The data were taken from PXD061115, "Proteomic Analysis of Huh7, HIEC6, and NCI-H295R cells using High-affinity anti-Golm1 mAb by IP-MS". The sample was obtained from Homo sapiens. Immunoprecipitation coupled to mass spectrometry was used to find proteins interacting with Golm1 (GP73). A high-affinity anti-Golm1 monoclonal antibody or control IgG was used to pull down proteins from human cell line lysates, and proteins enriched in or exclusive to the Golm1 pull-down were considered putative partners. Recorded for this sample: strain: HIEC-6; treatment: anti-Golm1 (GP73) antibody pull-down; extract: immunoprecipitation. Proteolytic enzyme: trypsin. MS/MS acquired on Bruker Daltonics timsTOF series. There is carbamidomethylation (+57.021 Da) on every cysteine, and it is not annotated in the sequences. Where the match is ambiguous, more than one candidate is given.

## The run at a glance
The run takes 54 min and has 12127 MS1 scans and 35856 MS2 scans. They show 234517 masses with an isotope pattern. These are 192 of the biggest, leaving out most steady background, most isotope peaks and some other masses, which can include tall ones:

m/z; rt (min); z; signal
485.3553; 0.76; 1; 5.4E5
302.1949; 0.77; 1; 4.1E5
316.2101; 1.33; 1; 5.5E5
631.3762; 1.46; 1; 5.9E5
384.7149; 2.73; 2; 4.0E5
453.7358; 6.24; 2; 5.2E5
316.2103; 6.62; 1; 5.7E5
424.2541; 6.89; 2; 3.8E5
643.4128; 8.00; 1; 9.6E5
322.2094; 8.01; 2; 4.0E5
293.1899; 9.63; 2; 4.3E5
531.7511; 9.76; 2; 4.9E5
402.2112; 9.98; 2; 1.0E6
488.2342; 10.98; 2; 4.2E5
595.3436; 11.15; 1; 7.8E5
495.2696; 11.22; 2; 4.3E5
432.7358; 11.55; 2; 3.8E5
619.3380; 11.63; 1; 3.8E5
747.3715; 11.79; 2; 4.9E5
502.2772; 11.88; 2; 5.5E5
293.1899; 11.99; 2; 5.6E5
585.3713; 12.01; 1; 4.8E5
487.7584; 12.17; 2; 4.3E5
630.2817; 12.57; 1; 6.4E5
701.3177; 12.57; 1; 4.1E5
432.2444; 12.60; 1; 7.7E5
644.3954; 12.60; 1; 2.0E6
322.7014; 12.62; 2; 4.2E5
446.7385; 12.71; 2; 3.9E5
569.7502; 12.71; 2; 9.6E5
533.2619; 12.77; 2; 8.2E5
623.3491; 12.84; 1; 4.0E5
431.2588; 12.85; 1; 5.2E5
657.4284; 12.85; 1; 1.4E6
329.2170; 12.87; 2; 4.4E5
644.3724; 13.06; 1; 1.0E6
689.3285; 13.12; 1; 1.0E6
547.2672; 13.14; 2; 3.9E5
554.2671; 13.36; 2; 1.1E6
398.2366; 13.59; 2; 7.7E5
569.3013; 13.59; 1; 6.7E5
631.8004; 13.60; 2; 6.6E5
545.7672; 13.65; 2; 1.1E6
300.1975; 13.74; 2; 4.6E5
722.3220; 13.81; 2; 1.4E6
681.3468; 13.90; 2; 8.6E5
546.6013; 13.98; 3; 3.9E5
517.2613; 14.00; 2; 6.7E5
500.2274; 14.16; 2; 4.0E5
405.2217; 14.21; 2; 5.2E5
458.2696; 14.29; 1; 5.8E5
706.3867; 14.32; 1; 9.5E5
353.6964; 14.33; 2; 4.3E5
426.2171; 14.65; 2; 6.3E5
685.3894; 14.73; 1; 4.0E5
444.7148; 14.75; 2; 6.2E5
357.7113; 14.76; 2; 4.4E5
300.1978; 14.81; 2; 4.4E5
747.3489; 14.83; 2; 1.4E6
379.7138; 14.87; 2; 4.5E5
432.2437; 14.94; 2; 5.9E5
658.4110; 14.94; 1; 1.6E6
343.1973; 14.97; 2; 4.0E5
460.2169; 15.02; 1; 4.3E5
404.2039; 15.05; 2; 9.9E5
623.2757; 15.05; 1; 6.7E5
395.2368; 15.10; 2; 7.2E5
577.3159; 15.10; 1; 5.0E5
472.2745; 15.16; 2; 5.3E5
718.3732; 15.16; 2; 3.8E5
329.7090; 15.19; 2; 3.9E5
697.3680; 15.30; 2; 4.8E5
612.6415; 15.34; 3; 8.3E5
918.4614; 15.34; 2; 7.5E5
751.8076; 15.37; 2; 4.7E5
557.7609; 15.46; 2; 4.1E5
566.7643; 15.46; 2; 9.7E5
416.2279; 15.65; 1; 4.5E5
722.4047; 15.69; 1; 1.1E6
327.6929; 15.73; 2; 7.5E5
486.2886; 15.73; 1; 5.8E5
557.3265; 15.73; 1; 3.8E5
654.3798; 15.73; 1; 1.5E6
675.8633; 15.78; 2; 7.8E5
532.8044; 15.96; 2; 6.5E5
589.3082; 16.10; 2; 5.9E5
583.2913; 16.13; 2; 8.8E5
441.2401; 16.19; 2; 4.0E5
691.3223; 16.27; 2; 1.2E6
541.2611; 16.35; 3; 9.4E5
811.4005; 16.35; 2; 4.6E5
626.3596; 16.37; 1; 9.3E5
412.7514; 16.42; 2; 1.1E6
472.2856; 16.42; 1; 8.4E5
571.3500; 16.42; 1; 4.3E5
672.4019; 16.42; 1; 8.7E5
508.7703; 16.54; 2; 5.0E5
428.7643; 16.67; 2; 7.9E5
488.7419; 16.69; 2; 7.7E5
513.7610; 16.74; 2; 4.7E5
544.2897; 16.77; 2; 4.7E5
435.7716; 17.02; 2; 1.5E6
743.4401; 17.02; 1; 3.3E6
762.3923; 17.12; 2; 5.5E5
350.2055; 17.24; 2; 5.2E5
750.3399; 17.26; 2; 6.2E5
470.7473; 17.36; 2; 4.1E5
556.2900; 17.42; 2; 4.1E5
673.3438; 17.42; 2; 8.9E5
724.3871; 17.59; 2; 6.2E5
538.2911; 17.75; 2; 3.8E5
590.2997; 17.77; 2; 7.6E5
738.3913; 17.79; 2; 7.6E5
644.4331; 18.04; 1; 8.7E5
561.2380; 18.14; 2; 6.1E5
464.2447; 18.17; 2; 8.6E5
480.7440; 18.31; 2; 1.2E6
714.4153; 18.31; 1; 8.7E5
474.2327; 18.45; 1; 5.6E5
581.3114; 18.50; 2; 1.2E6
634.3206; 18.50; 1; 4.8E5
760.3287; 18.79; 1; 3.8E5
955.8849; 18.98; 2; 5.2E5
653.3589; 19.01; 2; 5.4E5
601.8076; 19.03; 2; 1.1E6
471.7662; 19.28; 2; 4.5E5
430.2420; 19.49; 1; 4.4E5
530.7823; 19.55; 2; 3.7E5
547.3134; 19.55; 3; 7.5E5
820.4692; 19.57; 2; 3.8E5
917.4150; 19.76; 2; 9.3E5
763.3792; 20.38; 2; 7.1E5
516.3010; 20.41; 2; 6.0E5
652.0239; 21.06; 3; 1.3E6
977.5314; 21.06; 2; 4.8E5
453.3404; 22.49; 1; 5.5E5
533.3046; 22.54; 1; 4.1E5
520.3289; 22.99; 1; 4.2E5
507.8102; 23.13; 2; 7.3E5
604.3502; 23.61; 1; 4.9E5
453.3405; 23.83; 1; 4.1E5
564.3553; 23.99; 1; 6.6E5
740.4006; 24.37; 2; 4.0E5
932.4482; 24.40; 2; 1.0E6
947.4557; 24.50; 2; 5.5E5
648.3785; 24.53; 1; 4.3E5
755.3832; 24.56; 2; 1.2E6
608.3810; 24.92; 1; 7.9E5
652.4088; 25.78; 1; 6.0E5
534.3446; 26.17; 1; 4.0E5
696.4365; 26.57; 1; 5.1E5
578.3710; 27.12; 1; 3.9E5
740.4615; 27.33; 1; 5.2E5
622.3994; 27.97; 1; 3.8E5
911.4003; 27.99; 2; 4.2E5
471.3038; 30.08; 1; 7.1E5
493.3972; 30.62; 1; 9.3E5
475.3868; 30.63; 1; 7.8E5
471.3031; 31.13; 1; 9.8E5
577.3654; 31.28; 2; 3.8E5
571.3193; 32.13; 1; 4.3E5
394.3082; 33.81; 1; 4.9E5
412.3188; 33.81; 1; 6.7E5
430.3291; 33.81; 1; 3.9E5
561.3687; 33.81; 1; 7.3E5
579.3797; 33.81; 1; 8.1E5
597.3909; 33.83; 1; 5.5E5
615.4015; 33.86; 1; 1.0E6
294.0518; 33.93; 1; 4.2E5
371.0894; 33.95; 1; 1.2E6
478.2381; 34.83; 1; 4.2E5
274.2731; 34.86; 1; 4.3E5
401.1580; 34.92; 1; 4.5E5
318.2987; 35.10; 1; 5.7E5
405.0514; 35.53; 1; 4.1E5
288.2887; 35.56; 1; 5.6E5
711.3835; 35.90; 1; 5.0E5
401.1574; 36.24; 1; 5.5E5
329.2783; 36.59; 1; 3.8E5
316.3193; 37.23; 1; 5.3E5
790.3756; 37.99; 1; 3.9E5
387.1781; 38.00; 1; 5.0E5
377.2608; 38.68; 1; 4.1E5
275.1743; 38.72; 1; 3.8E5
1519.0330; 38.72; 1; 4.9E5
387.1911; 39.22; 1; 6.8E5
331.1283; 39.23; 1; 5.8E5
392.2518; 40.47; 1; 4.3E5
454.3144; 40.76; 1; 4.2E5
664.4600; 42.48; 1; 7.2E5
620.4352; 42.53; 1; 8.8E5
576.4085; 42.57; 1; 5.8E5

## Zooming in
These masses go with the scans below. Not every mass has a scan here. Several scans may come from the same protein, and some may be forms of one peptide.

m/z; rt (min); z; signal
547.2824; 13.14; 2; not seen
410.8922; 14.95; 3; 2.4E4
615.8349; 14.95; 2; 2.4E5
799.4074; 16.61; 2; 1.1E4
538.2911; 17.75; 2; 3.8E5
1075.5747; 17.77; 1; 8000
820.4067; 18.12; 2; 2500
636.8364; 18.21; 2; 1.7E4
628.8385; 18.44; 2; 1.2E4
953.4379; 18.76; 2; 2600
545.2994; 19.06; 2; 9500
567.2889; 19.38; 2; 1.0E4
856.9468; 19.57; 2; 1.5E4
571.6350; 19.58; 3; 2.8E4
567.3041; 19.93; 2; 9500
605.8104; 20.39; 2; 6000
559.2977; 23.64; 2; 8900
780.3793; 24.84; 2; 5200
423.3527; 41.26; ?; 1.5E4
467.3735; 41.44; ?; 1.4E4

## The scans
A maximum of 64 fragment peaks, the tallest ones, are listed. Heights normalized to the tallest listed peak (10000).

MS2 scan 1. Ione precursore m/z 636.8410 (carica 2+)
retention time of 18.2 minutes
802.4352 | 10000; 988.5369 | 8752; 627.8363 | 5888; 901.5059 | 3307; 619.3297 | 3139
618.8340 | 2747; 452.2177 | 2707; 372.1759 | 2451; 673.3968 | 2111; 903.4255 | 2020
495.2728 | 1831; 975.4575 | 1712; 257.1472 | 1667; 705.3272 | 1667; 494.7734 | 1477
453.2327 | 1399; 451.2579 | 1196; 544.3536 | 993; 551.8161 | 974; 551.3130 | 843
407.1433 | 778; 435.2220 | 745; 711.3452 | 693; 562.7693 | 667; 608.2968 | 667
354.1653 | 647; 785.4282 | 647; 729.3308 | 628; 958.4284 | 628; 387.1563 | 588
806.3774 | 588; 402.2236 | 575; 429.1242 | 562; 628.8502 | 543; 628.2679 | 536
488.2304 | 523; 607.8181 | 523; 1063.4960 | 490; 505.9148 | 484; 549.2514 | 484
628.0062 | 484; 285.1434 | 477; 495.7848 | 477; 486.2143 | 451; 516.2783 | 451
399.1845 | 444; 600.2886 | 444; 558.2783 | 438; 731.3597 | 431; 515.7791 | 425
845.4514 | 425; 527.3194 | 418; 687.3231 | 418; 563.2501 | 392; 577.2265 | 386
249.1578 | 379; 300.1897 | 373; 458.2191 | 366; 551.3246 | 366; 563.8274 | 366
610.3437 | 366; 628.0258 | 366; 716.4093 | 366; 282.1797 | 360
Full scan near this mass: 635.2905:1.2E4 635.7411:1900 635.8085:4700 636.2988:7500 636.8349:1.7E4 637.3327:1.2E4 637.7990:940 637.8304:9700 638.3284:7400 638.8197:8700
Best match: (+42.01)-ELSVEEQIKR
Chance of being right: 85%
Also possible: none of these (prob. 15%)
Labelled peaks: y6+ (802.4352); y8+ (988.5369); precursor-H2O++ (627.8363); y7+ (901.5059); b3+ (372.1759); y5+ (673.3968); y8++ isotope (495.2728); a2+ (257.1472); y8++ (494.7734); b4-H2O+ (453.2327); y7++ (451.2579); y4+ (544.3536); y9++ isotope (551.8161); y9++ (551.3130); b3-H2O+ (354.1653); b6+ (729.3308); b2+ (285.1434); int. VEEQ (486.2143); b5+ (600.2886); int. LSV (300.1897); int. LSV-H2O (282.1797)

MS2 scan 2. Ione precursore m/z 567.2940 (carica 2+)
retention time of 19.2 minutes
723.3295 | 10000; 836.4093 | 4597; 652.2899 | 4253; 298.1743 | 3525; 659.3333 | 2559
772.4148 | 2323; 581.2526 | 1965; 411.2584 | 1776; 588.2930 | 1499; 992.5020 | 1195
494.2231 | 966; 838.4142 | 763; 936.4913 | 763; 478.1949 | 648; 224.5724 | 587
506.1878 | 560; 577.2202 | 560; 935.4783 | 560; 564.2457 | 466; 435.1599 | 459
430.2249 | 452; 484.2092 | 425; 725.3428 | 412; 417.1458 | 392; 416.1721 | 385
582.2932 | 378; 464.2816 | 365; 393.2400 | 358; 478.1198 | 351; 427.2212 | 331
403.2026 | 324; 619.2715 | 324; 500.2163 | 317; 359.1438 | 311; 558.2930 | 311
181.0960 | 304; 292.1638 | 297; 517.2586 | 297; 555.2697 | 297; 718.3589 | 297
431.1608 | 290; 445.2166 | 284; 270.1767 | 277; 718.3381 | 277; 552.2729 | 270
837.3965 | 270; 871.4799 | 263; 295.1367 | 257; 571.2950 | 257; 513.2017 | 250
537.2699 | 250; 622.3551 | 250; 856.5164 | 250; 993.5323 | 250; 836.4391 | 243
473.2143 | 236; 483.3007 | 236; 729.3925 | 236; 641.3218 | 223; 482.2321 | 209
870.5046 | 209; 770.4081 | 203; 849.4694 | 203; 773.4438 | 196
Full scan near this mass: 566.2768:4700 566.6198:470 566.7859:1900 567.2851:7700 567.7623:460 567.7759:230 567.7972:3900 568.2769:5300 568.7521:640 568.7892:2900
Best match: (+42.01)-VGVLAASM(+15.99)EAK
Chance of being right: 85%
Also possible: none of these (prob. 15%)
Labelled peaks: y7+ (723.3295); y8+ (836.4093); y6+ (652.2899); b3+ (298.1743); y7-CH4SO+ (659.3333); y8-CH4SO+ (772.4148); y5+ (581.2526); b4+ (411.2584); y6-CH4SO+ (588.2930); y10+ (992.5020); y4+ (494.2231); y9+ (935.4783); y4-CH4SO+ (430.2249); b5-H2O+ (464.2816); b4-H2O+ (393.2400); precursor-H2O++ (558.2930); b2-H2O+ (181.0960); y5-CH4SO+ (517.2586); a3+ (270.1767); y9-CH4SO+ (871.4799); b7-H2O+ (622.3551)

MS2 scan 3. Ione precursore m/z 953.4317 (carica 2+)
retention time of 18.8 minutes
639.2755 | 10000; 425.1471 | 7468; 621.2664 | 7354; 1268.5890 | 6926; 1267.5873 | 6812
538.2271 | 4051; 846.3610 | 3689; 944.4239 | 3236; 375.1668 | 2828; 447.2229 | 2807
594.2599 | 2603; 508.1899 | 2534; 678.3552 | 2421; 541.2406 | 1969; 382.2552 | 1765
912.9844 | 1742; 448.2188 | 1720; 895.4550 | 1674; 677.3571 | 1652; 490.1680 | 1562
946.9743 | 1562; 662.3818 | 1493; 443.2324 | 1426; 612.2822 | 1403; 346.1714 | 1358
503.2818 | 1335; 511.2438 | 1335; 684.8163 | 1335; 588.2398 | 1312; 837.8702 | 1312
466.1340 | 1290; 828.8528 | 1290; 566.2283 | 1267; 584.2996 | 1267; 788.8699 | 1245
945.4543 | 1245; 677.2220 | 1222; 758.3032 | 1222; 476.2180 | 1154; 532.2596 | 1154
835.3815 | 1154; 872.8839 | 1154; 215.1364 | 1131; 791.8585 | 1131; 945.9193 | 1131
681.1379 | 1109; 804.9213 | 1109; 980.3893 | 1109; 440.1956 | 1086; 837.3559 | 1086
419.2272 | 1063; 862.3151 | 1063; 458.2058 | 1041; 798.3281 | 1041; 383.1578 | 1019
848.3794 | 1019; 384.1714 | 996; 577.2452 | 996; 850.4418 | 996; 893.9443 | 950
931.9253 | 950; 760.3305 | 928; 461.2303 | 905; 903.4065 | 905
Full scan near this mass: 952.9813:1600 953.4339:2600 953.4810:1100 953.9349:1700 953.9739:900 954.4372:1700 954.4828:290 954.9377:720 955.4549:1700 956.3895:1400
Best match: TICYTPTSSSMSSNLTR
Chance of being right: 90%
Labelled peaks: b5+ (639.2755); int. CYT (425.1471); b5-H2O+ (621.2664); y12+ isotope (1268.5890); y12+ (1267.5873); b4+ (538.2271); y15++ (846.3610); precursor-H2O++ (944.4239); b3+ (375.1668); y8++ (448.2188); y6+ (677.3571); y4+ (503.2818); y13++ (684.8163); y15-NH3++ (837.8702); b2+ (215.1364); y15-H2O++ (837.3559); y11-NH3++ (577.2452)

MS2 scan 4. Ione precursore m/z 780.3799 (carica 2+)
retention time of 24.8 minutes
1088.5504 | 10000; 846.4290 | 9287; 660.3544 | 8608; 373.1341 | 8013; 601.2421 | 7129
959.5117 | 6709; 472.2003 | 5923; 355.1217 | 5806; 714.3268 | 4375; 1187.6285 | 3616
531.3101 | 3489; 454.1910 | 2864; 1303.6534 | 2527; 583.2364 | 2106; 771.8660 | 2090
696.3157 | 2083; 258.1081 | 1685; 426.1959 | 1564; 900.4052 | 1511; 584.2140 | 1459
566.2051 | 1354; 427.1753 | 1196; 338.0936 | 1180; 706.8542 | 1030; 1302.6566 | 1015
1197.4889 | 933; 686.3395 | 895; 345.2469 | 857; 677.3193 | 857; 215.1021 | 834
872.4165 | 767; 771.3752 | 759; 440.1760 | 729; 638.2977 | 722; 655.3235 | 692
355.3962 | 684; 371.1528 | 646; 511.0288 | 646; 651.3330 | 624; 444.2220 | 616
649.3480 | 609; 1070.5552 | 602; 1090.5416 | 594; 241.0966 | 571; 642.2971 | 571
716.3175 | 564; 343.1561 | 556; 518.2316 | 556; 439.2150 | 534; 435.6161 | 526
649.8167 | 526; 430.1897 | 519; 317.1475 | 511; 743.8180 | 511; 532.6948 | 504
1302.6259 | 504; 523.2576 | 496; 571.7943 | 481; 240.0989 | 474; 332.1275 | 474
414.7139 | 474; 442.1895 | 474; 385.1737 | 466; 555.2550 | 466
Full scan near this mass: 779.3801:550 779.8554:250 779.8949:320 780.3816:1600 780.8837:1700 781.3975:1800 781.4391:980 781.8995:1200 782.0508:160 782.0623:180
Best match: (+42.01)-SQDVELWEGEVVK
Chance of being right: 85%
Also possible: none of these (prob. 15%)
Labelled peaks: y9+ (1088.5504); y7+ (846.4290); y6+ (660.3544); b3+ (373.1341); b5+ (601.2421); y8+ (959.5117); b4+ (472.2003); b3-H2O+ (355.1217); b6+ (714.3268); y10+ (1187.6285); y5+ (531.3101); b4-H2O+ (454.1910); b5-H2O+ (583.2364); precursor-NH3++ (771.8660); b6-H2O+ (696.3157); b2+ (258.1081); b7+ (900.4052); b5-NH3+ (584.2140); y12-H2O++ (706.8542); y11+ (1302.6566); b10-H2O+ (1197.4889); y3+ (345.2469); int. DV (215.1021); precursor-H2O++ (771.3752); y9-H2O+ (1070.5552); b2-H2O+ (240.0989); y7-H2O++ (414.7139)

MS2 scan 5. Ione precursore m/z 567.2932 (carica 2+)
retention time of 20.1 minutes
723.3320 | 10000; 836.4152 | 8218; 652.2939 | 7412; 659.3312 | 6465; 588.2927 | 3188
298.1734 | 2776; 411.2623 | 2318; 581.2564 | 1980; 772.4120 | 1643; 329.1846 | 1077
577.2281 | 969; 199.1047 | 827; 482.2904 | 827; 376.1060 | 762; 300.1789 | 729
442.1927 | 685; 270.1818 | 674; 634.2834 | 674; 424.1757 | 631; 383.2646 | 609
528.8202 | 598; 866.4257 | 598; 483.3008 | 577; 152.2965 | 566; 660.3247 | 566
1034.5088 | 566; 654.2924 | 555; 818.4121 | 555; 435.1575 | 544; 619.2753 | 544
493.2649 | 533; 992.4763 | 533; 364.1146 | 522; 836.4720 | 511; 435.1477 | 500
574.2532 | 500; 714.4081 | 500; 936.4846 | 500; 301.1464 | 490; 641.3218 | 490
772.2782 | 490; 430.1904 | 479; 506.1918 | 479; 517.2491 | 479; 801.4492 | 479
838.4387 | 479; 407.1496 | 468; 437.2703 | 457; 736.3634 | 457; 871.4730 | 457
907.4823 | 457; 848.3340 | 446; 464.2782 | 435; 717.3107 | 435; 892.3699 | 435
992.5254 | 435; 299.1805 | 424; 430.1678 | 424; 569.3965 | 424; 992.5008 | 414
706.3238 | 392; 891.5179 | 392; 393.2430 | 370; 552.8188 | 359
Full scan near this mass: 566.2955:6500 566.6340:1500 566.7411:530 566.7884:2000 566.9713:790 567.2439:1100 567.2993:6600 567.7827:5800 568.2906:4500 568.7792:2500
Same precursor as scan 2. Recurring here: scan 2's b3+, b4+, y5+, y6+, y7+, y8+ and y10+.
Best match: (+42.01)-VGVLAASM(+15.99)EAK
Chance of being right: 90%
Labelled peaks: y7+ (723.3320); y8+ (836.4152); y6+ (652.2939); y7-CH4SO+ (659.3312); y6-CH4SO+ (588.2927); b3+ (298.1734); b4+ (411.2623); y5+ (581.2564); y8-CH4SO+ (772.4120); y3-H2O+ (329.1846); b2+ (199.1047); b5+ (482.2904); a3+ (270.1818); y6-H2O+ (634.2834); a4+ (383.2646); y8-H2O+ (818.4121); int. SM(+15.99)E (364.1146); b5-H2O+ (464.2782); y10+ (992.5008); b4-H2O+ (393.2430)

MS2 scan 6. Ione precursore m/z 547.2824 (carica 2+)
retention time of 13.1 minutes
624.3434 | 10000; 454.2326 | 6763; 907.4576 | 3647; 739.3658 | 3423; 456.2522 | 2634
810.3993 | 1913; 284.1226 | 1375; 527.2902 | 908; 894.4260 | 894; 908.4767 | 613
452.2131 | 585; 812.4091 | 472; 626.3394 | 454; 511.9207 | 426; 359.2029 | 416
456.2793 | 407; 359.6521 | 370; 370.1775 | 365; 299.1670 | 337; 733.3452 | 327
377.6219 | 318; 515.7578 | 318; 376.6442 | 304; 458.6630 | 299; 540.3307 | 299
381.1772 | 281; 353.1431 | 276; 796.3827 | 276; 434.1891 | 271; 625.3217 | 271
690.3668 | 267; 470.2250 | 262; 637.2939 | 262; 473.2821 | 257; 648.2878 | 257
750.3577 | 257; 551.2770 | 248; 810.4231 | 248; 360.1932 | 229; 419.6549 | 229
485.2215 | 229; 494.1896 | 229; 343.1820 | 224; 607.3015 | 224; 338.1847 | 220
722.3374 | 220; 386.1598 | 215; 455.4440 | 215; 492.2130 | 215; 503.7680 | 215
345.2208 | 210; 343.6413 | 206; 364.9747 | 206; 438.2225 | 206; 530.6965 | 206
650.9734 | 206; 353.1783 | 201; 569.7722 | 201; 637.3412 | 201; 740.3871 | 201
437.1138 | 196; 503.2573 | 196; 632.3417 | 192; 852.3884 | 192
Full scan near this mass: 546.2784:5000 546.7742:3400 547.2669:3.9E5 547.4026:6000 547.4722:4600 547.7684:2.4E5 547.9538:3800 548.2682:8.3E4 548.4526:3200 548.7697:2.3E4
Best match: SVPADPAPPSR
Chance of being right: 99%
Labelled peaks: y6+ (624.3434); y9++ (454.2326); y9+ (907.4576); y7+ (739.3658); y4+ (456.2522); y8+ (810.3993); int. PAD (284.1226); y5+ (527.2902); b5-H2O+ (452.2131); y3+ (359.2029); int. PADP (381.1772); b5+ (470.2250); y7-NH3+ (722.3374); y10++ (503.7680); int. APPS (353.1783)

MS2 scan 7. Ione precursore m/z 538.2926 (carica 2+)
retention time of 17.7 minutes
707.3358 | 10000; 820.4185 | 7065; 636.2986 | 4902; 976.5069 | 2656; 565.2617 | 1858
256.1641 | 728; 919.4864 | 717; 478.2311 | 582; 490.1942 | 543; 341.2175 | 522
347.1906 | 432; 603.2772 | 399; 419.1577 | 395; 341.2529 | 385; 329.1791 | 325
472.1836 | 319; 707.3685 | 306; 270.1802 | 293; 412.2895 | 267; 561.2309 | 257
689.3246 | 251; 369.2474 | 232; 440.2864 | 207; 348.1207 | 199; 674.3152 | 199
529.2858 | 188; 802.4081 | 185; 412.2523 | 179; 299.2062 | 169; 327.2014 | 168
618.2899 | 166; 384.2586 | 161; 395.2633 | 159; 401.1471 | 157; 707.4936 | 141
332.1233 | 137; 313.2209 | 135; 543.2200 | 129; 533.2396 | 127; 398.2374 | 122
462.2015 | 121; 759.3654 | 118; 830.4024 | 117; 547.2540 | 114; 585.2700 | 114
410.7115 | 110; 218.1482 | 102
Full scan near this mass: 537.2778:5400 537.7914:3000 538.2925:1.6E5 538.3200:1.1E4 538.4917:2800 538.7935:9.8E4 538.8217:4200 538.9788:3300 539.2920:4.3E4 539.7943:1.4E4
Best match: VGVLAASMEAK
Chance of being right: 99%
Labelled peaks: y7+ (707.3358); y8+ (820.4185); y6+ (636.2986); y10+ (976.5069); y5+ (565.2617); b3+ (256.1641); y9+ (919.4864); y4+ (478.2311); int. GVLA (341.2175); y3+ (347.1906); int. ASME (419.1577); a4+ (341.2529); y3-H2O+ (329.1791); int. GVL (270.1802); a5+ (412.2895); y7-H2O+ (689.3246); b4+ (369.2474); b5+ (440.2864); int. SME (348.1207); precursor-H2O++ (529.2858); y8-H2O+ (802.4081); y6-H2O+ (618.2899); int. MEA (332.1233); y5-H2O+ (547.2540); y8++ (410.7115); y2+ (218.1482)

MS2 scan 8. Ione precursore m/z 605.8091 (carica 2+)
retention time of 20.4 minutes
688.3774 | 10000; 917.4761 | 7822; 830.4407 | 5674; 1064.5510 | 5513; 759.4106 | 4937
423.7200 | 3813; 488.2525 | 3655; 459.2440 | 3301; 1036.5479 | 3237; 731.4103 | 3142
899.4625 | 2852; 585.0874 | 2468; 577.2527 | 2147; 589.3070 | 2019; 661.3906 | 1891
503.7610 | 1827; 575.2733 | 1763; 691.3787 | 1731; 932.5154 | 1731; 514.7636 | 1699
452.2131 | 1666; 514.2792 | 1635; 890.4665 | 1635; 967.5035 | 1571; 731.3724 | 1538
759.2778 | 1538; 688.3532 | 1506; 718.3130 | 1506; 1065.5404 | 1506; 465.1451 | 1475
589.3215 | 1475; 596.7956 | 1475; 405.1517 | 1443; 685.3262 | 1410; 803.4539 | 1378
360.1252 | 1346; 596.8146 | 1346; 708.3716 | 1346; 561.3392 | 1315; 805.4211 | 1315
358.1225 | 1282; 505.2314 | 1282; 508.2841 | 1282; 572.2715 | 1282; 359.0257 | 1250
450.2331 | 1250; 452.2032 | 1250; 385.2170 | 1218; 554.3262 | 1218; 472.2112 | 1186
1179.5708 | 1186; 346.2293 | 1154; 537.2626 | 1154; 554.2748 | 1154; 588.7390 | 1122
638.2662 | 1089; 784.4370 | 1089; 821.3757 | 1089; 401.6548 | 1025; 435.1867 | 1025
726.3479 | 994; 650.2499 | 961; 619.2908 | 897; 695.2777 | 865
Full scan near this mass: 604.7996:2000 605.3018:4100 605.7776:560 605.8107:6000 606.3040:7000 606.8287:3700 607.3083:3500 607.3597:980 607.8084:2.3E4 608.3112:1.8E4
Best match: SRPFTVAASFQ
Chance of being right: 99%
Labelled peaks: b6+ (688.3774); b9+ (917.4761); b8+ (830.4407); b10+ (1064.5510); b7+ (759.4106); b4+ (488.2525); b9++ (459.2440); a10+ (1036.5479); b9-H2O+ (899.4625); b5+ (589.3070); y4+ (452.2131); precursor-H2O++ (596.8146); y5-H2O+ (505.2314); b5-NH3+ (572.2715); b9-H2O++ (450.2331); y4-NH3+ (435.1867)

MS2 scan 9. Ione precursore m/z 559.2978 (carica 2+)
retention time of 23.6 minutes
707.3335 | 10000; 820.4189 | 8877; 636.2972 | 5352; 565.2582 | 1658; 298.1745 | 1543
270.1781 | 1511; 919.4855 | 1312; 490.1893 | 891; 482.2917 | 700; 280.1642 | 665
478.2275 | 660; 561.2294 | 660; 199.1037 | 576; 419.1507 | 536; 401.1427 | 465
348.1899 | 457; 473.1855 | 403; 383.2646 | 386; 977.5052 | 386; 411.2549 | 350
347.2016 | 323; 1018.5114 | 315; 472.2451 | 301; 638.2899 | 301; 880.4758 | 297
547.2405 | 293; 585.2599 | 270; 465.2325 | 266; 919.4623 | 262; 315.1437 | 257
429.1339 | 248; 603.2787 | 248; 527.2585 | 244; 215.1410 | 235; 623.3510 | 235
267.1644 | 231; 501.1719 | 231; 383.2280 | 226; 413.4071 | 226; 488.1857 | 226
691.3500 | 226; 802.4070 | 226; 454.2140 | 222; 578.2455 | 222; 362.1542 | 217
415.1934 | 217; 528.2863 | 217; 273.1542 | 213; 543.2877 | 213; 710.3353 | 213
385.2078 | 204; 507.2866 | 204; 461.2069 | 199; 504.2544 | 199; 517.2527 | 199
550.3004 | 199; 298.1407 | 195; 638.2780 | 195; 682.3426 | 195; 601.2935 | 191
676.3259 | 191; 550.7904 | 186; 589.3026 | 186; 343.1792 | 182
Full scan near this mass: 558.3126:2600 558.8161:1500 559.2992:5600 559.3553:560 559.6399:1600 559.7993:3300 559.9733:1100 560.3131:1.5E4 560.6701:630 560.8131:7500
Against scan 5, this peptide measures about 15.99 Da lighter. Shared peaks include scan 5's b2+, b3+, b4+ and b5+. Moved by the same mass: scan 5's y5+ to 565.2582, y6+ to 636.2972, y7+ to 707.3335, y8+ to 820.4189.
Best match: (+42.01)-VGVLAASMEAK
Chance of being right: 65%
Also possible: none of these (prob. 35%)
Labelled peaks: y7+ (707.3335); y8+ (820.4189); y6+ (636.2972); y5+ (565.2582); b3+ (298.1745); a3+ (270.1781); y9+ (919.4855); b5+ (482.2917); b3-H2O+ (280.1642); y4+ (478.2275); b2+ (199.1037); a4+ (383.2646); b4+ (411.2549); y5-H2O+ (547.2405); y8-H2O+ (802.4070); y4-NH3+ (461.2069); precursor-H2O++ (550.3004); precursor-NH3++ (550.7904)

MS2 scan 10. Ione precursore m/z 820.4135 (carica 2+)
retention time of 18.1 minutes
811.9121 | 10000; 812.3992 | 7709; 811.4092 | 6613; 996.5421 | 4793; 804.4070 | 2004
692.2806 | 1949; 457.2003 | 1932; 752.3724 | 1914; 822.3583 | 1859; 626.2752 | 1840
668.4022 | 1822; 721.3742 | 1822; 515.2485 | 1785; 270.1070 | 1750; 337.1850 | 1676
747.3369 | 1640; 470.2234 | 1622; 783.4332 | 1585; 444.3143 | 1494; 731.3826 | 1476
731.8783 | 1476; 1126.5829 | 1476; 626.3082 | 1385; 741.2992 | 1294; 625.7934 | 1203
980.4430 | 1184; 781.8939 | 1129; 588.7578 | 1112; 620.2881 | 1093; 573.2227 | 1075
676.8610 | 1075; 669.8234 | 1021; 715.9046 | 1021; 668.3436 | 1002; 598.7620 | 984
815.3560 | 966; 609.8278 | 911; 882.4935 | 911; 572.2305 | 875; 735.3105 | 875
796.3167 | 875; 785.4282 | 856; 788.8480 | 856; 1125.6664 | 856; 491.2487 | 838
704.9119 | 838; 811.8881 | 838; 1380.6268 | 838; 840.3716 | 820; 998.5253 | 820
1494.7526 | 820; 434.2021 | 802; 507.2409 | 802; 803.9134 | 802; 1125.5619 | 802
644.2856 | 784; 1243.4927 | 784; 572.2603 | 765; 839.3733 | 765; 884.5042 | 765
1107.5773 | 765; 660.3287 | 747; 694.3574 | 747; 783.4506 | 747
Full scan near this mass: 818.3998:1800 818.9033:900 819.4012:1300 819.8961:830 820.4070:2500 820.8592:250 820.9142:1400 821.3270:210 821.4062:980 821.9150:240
Best match: (+42.01)-ASSLNENVDHSALLK
Chance of being right: 60%
Also possible: none of these (prob. 40%)
Labelled peaks: precursor-NH3++ (811.9121); precursor-H2O++ (811.4092); y9+ (996.5421); int. NENV (457.2003); b6-H2O+ (626.2752); y6+ (668.4022); b5+ (515.2485); b3-H2O+ (270.1070); y7+ (783.4332); y4+ (444.3143); b7-NH3+ (741.2992); y12++ (676.8610); y12-NH3++ (668.3436); b11++ (598.7620); y8+ (882.4935); b13+ (1380.6268); b8-NH3+ (840.3716); b6+ (644.2856); b8-H2O+ (839.3733); y10-H2O+ (1107.5773)

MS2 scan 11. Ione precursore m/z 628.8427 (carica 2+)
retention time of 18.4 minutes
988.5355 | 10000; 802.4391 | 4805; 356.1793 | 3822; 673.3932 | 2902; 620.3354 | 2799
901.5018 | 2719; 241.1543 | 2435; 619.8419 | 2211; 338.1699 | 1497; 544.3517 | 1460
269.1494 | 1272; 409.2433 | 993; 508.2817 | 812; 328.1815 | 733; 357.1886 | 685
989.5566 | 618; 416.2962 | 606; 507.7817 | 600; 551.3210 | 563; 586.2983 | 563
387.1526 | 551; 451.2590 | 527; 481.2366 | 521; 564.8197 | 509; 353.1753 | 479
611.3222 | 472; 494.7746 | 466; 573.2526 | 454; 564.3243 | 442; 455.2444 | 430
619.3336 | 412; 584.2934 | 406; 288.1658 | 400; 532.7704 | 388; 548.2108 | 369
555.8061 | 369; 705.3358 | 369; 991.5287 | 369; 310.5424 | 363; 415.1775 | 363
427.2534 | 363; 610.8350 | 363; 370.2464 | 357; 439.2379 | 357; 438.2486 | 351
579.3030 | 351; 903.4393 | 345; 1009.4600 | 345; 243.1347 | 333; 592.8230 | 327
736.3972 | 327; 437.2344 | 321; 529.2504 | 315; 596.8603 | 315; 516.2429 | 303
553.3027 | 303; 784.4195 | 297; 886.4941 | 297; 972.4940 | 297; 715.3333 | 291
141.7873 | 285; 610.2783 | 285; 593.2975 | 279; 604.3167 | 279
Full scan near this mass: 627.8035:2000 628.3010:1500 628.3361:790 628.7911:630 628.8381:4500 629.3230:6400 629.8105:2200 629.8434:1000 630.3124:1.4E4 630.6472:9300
Compared with scan 1, this peptide measures about 16.00 Da lighter. Recurring here: that scan's y4+, y5+, y6+, y7+, y7++, y8+, y8++ and y9++. Moved by the same mass: that scan's b2+ to 269.1494, b3+ to 356.1793, b5+ to 584.2934.
Best match: (+26.02)-ELSVEEQIKR
Chance of being right: 85%
Also possible: none of these (prob. 15%)
Labelled peaks: y8+ (988.5355); y6+ (802.4391); b3+ (356.1793); y5+ (673.3932); precursor-NH3++ (620.3354); y7+ (901.5018); a2+ (241.1543); precursor-H2O++ (619.8419); b3-H2O+ (338.1699); y4+ (544.3517); b2+ (269.1494); a3+ (328.1815); y3+ (416.2962); y9++ (551.3210); int. EEQ (387.1526); y7++ (451.2590); y8++ (494.7746); b4+ (455.2444); b5+ (584.2934); a4+ (427.2534); int. QIK (370.2464); b4-H2O+ (437.2344); y6-H2O+ (784.4195)

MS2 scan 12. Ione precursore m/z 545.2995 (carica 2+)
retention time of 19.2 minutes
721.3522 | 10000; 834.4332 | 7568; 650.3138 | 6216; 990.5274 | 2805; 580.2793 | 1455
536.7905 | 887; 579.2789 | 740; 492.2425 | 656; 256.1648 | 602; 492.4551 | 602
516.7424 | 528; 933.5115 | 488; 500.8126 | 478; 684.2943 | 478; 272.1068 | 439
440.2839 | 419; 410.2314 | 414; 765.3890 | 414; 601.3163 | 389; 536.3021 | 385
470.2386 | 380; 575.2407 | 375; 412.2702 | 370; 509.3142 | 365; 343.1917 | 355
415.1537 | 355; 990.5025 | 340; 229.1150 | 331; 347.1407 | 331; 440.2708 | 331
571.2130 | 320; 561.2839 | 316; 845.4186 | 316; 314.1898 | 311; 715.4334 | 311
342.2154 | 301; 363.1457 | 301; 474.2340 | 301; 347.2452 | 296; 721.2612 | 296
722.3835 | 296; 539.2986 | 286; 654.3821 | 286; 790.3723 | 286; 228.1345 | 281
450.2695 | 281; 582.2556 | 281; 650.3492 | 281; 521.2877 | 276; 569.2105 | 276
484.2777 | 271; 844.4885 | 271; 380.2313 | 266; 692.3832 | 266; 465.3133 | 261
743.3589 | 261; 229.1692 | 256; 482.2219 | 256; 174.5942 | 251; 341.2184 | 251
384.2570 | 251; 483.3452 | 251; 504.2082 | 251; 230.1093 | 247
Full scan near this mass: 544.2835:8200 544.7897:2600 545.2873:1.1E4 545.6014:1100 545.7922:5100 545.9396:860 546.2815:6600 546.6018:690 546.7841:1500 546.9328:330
Relative to scan 7, this peptide measures about 14.01 Da heavier. The peaks in common include scan 7's b3+ and b5+. Shifted by that mass: scan 7's y4+ to 492.2425, y5+ to 579.2789, y6+ to 650.3138, y7+ to 721.3522, y8+ to 834.4332.
Best match: VGVLAASME(+14.02)AK
Chance of being right: 85%
Also possible: none of these (prob. 15%)
Labelled peaks: y7+ (721.3522); y8+ (834.4332); y6+ (650.3138); y10+ (990.5274); precursor-NH3++ (536.7905); y5+ (579.2789); y4+ (492.2425); b3+ (256.1648); y9+ (933.5115); b5+ (440.2839); precursor-H2O++ (536.3021); y3-H2O+ (343.1917); y4-H2O+ (474.2340); int. GVLA (341.2184)

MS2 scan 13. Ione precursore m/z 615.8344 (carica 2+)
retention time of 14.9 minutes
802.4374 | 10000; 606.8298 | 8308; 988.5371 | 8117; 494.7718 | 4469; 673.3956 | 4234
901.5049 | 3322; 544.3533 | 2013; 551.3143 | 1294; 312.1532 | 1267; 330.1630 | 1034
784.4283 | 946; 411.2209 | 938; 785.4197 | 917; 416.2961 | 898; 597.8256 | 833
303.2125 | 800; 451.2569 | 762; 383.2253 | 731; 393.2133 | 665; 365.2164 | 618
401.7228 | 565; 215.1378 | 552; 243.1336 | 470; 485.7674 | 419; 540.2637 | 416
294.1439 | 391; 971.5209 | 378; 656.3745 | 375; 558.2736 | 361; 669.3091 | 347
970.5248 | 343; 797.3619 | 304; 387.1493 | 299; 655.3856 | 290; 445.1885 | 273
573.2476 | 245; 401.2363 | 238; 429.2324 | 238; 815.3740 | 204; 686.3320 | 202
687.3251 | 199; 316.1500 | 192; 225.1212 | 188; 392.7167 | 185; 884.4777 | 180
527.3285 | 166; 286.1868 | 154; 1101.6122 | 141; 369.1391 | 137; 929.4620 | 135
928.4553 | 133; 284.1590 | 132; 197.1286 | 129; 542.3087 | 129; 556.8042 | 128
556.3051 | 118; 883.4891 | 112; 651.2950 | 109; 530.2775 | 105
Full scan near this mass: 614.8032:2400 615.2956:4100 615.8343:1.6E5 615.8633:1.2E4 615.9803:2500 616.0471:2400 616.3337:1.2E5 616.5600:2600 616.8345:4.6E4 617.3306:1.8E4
Against scan 11, this peptide measures about 26.02 Da lighter. Recurring here: scan 11's y4+, y5+, y6+, y7+, y7++, y8+, y8++ and y9++. Moved by the same mass: that scan's b2+ to 243.1336, b3+ to 330.1630, b4+ to 429.2324, b5+ to 558.2736.
Best match: ELSVEEQIKR
Chance of being right: 99%
Labelled peaks: y6+ (802.4374); precursor-H2O++ (606.8298); y8+ (988.5371); y8++ (494.7718); y5+ (673.3956); y7+ (901.5049); y4+ (544.3533); y9++ (551.3143); b3-H2O+ (312.1532); b3+ (330.1630); y6-H2O+ (784.4283); b4-H2O+ (411.2209); y3+ (416.2961); y2+ (303.2125); y7++ (451.2569); y6-NH3++ (393.2133); y6++ (401.7228); a2+ (215.1378); b2+ (243.1336); y8-H2O++ (485.7674); b5-H2O+ (540.2637); y8-H2O+ isotope (971.5209); y5-NH3+ (656.3745); b5+ (558.2736); b6-H2O+ (669.3091); y8-H2O+ (970.5248); b7-H2O+ (797.3619); int. EEQ (387.1493); y5-H2O+ (655.3856); int. SVEE (445.1885); a4+ (401.2363); b4+ (429.2324); b7+ (815.3740); int. SVE (316.1500); b2-H2O+ (225.1212); y6-H2O++ (392.7167); y7-NH3+ (884.4777); y4-NH3+ (527.3285); y2-NH3+ (286.1868); y9+ (1101.6122); int. EEQ-H2O (369.1391); b8+ isotope (929.4620); b8+ (928.4553); y9-H2O++ (542.3087); y7-H2O+ (883.4891); a5+ (530.2775)

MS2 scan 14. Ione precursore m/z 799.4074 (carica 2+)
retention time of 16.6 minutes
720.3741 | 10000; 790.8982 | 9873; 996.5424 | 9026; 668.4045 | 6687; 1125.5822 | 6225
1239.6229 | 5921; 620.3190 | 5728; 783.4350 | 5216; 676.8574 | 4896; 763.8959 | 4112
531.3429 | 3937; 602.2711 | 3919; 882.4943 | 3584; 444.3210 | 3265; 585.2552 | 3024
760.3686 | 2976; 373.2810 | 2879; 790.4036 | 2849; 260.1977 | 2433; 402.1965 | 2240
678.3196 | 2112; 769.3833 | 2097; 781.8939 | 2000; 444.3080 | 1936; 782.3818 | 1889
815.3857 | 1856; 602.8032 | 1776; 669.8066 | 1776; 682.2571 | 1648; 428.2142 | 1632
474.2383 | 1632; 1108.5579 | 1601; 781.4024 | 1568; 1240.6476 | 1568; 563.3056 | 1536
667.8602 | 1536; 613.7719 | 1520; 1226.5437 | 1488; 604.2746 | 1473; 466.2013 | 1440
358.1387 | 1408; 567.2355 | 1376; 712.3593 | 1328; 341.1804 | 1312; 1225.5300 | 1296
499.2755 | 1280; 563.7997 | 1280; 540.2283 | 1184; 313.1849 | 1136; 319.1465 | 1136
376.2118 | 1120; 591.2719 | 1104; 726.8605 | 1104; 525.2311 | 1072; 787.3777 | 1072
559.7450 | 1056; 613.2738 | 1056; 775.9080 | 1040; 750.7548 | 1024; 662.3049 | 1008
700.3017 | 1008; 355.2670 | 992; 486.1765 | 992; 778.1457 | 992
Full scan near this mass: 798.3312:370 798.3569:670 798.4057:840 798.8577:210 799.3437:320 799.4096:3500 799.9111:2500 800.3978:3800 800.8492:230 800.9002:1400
Best match: ASSLNENVDHSALLK
Chance of being right: 99%
Labelled peaks: y13++ (720.3741); precursor-NH3++ (790.8982); y9+ (996.5424); y6+ (668.4045); y10+ (1125.5822); y11+ (1239.6229); y11++ (620.3190); y7+ (783.4350); y12++ (676.8574); y14++ (763.8959); y5+ (531.3429); b6+ (602.2711); y8+ (882.4943); y4+ (444.3210); b6-NH3+ (585.2552); y3+ (373.2810); precursor-H2O++ (790.4036); y2+ (260.1977); int. SSLN (402.1965); b8+ (815.3857); b13++ (669.8066); y10-NH3+ (1108.5579); y10++ (563.3056); y12-H2O++ (667.8602); b12++ isotope (613.7719); b12+ isotope (1226.5437); b12-H2O++ (604.2746); int. NVDH (466.2013); b4-H2O+ (341.1804); b12+ (1225.5300); b10-H2O++ (525.2311); b12++ (613.2738); y3-H2O+ (355.2670)

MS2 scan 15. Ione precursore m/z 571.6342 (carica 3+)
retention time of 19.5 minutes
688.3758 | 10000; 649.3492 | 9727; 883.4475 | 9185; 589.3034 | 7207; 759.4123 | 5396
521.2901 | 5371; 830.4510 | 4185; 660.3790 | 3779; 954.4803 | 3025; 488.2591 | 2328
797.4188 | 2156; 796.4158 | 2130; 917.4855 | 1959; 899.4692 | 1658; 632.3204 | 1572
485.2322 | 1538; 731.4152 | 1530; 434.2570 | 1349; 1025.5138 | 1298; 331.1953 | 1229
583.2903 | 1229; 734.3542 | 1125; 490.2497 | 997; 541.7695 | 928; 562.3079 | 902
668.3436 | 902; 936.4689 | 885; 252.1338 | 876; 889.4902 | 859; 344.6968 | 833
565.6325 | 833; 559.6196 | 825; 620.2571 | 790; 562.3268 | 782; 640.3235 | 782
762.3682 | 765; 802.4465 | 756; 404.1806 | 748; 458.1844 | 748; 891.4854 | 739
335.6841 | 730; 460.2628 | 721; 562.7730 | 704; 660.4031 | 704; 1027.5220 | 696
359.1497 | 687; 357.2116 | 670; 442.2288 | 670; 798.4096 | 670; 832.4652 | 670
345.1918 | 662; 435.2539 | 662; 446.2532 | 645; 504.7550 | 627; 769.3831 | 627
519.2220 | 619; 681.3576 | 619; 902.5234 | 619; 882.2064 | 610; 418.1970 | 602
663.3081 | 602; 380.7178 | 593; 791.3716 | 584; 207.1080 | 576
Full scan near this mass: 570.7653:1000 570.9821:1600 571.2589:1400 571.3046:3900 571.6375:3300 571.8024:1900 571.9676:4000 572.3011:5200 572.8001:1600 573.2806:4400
Relative to scan 8, this peptide measures about 502.28 Da heavier. The peaks in common include scan 8's b4+, b5+, b6+, b7+, b8+ and b9+. Moved by the same mass: scan 8's y4+ to 954.4803 (y9+ here).
Best match: SRPFTVAASFQSTSVK
Chance of being right: 99%
Labelled peaks: b6+ (688.3758); y6+ (649.3492); y8+ (883.4475); b5+ (589.3034); b7+ (759.4123); y5+ (521.2901); b8+ (830.4510); a6+ (660.3790); y9+ (954.4803); b4+ (488.2591); y7+ isotope (797.4188); y7+ (796.4158); b9+ (917.4855); b9-H2O+ (899.4692); y6-NH3+ (632.3204); a7+ (731.4152); y4+ (434.2570); y10+ (1025.5138); b14++ (734.3542); y9-H2O+ (936.4689); a9+ (889.4902); b6++ (344.6968); precursor-H2O+++ (565.6325); b12++ (640.3235); b6-H2O++ (335.6841); a4+ (460.2628); y8++ (442.2288); y10-NH3++ (504.7550)

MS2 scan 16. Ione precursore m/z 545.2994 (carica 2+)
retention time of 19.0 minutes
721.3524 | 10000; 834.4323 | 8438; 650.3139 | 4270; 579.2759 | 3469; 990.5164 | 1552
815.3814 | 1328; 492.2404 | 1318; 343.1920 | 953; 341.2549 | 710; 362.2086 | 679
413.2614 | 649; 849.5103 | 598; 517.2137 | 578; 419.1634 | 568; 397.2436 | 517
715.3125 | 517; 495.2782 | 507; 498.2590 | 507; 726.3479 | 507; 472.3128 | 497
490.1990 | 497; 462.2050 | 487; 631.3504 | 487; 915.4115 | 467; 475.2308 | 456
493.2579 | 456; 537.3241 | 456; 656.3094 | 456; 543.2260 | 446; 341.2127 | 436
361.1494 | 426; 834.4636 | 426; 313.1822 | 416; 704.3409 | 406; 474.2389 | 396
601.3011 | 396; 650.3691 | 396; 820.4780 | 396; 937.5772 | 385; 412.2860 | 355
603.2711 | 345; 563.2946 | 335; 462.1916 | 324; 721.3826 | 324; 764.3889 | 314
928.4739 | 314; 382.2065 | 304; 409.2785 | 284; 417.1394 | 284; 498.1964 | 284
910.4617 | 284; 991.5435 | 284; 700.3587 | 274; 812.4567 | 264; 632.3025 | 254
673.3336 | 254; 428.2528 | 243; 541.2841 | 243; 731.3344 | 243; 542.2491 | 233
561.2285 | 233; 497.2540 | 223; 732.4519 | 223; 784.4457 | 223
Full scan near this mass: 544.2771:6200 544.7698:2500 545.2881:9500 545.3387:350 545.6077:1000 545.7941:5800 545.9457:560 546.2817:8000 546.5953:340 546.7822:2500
Same precursor as scan 12 and at about the same time. Shared peaks include that scan's y4+, y5+, y6+, y7+, y8+ and y10+.
Best match: VGVLAASME(+14.02)AK
Chance of being right: 85%
Also possible: none of these (prob. 15%)
Labelled peaks: y7+ (721.3524); y8+ (834.4323); y6+ (650.3139); y5+ (579.2759); y10+ (990.5164); y4+ (492.2404); y3-H2O+ (343.1920); int. GVLA (341.2127); int. AASM (361.1494); y4-H2O+ (474.2389); y6-H2O+ (632.3025)

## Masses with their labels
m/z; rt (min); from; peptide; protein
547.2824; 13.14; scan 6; SVPADPAPPSR; SSH1
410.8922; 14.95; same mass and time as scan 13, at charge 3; ELSVEEQIKR; LIMA1
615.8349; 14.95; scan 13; ELSVEEQIKR; LIMA1
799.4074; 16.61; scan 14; ASSLNENVDHSALLK; PPP1R9B
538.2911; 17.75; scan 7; VGVLAASMEAK; LIMA1
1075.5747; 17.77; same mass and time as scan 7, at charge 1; VGVLAASMEAK; LIMA1
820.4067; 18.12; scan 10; (+42.01)-ASSLNENVDHSALLK (uncertain); PPP1R9B, if the peptide is right
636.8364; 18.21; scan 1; (+42.01)-ELSVEEQIKR; LIMA1
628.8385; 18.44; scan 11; (+26.02)-ELSVEEQIKR; LIMA1
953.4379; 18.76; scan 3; TICYTPTSSSMSSNLTR; SSH1
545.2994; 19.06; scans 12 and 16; VGVLAASME(+14.02)AK; LIMA1
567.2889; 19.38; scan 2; (+42.01)-VGVLAASM(+15.99)EAK; LIMA1
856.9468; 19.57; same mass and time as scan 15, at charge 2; SRPFTVAASFQSTSVK; LIMA1
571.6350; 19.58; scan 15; SRPFTVAASFQSTSVK; LIMA1
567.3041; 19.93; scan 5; (+42.01)-VGVLAASM(+15.99)EAK; LIMA1
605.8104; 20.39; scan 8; SRPFTVAASFQ; LIMA1
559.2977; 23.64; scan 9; (+42.01)-VGVLAASMEAK (uncertain); LIMA1, if the peptide is right
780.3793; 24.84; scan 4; (+42.01)-SQDVELWEGEVVK; LIMA1
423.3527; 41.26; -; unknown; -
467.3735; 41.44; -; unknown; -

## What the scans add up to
- Scans 1, 2, 4, 5, 7, 8, 11, 12, 13, 15 and 16: 5 peptides of LIM domain and actin-binding protein 1 (LIMA1, Q9UHB6). These scans cover residues 501-511, 588-603 and 726-748 of its 759 residues. Scan 9 may belong here too.
- Scans 3 and 6: 2 peptides of Protein phosphatase Slingshot homolog 1 (SSH1, Q8WYL5). These scans cover residues 834-844 and 918-934 of its 1049 residues.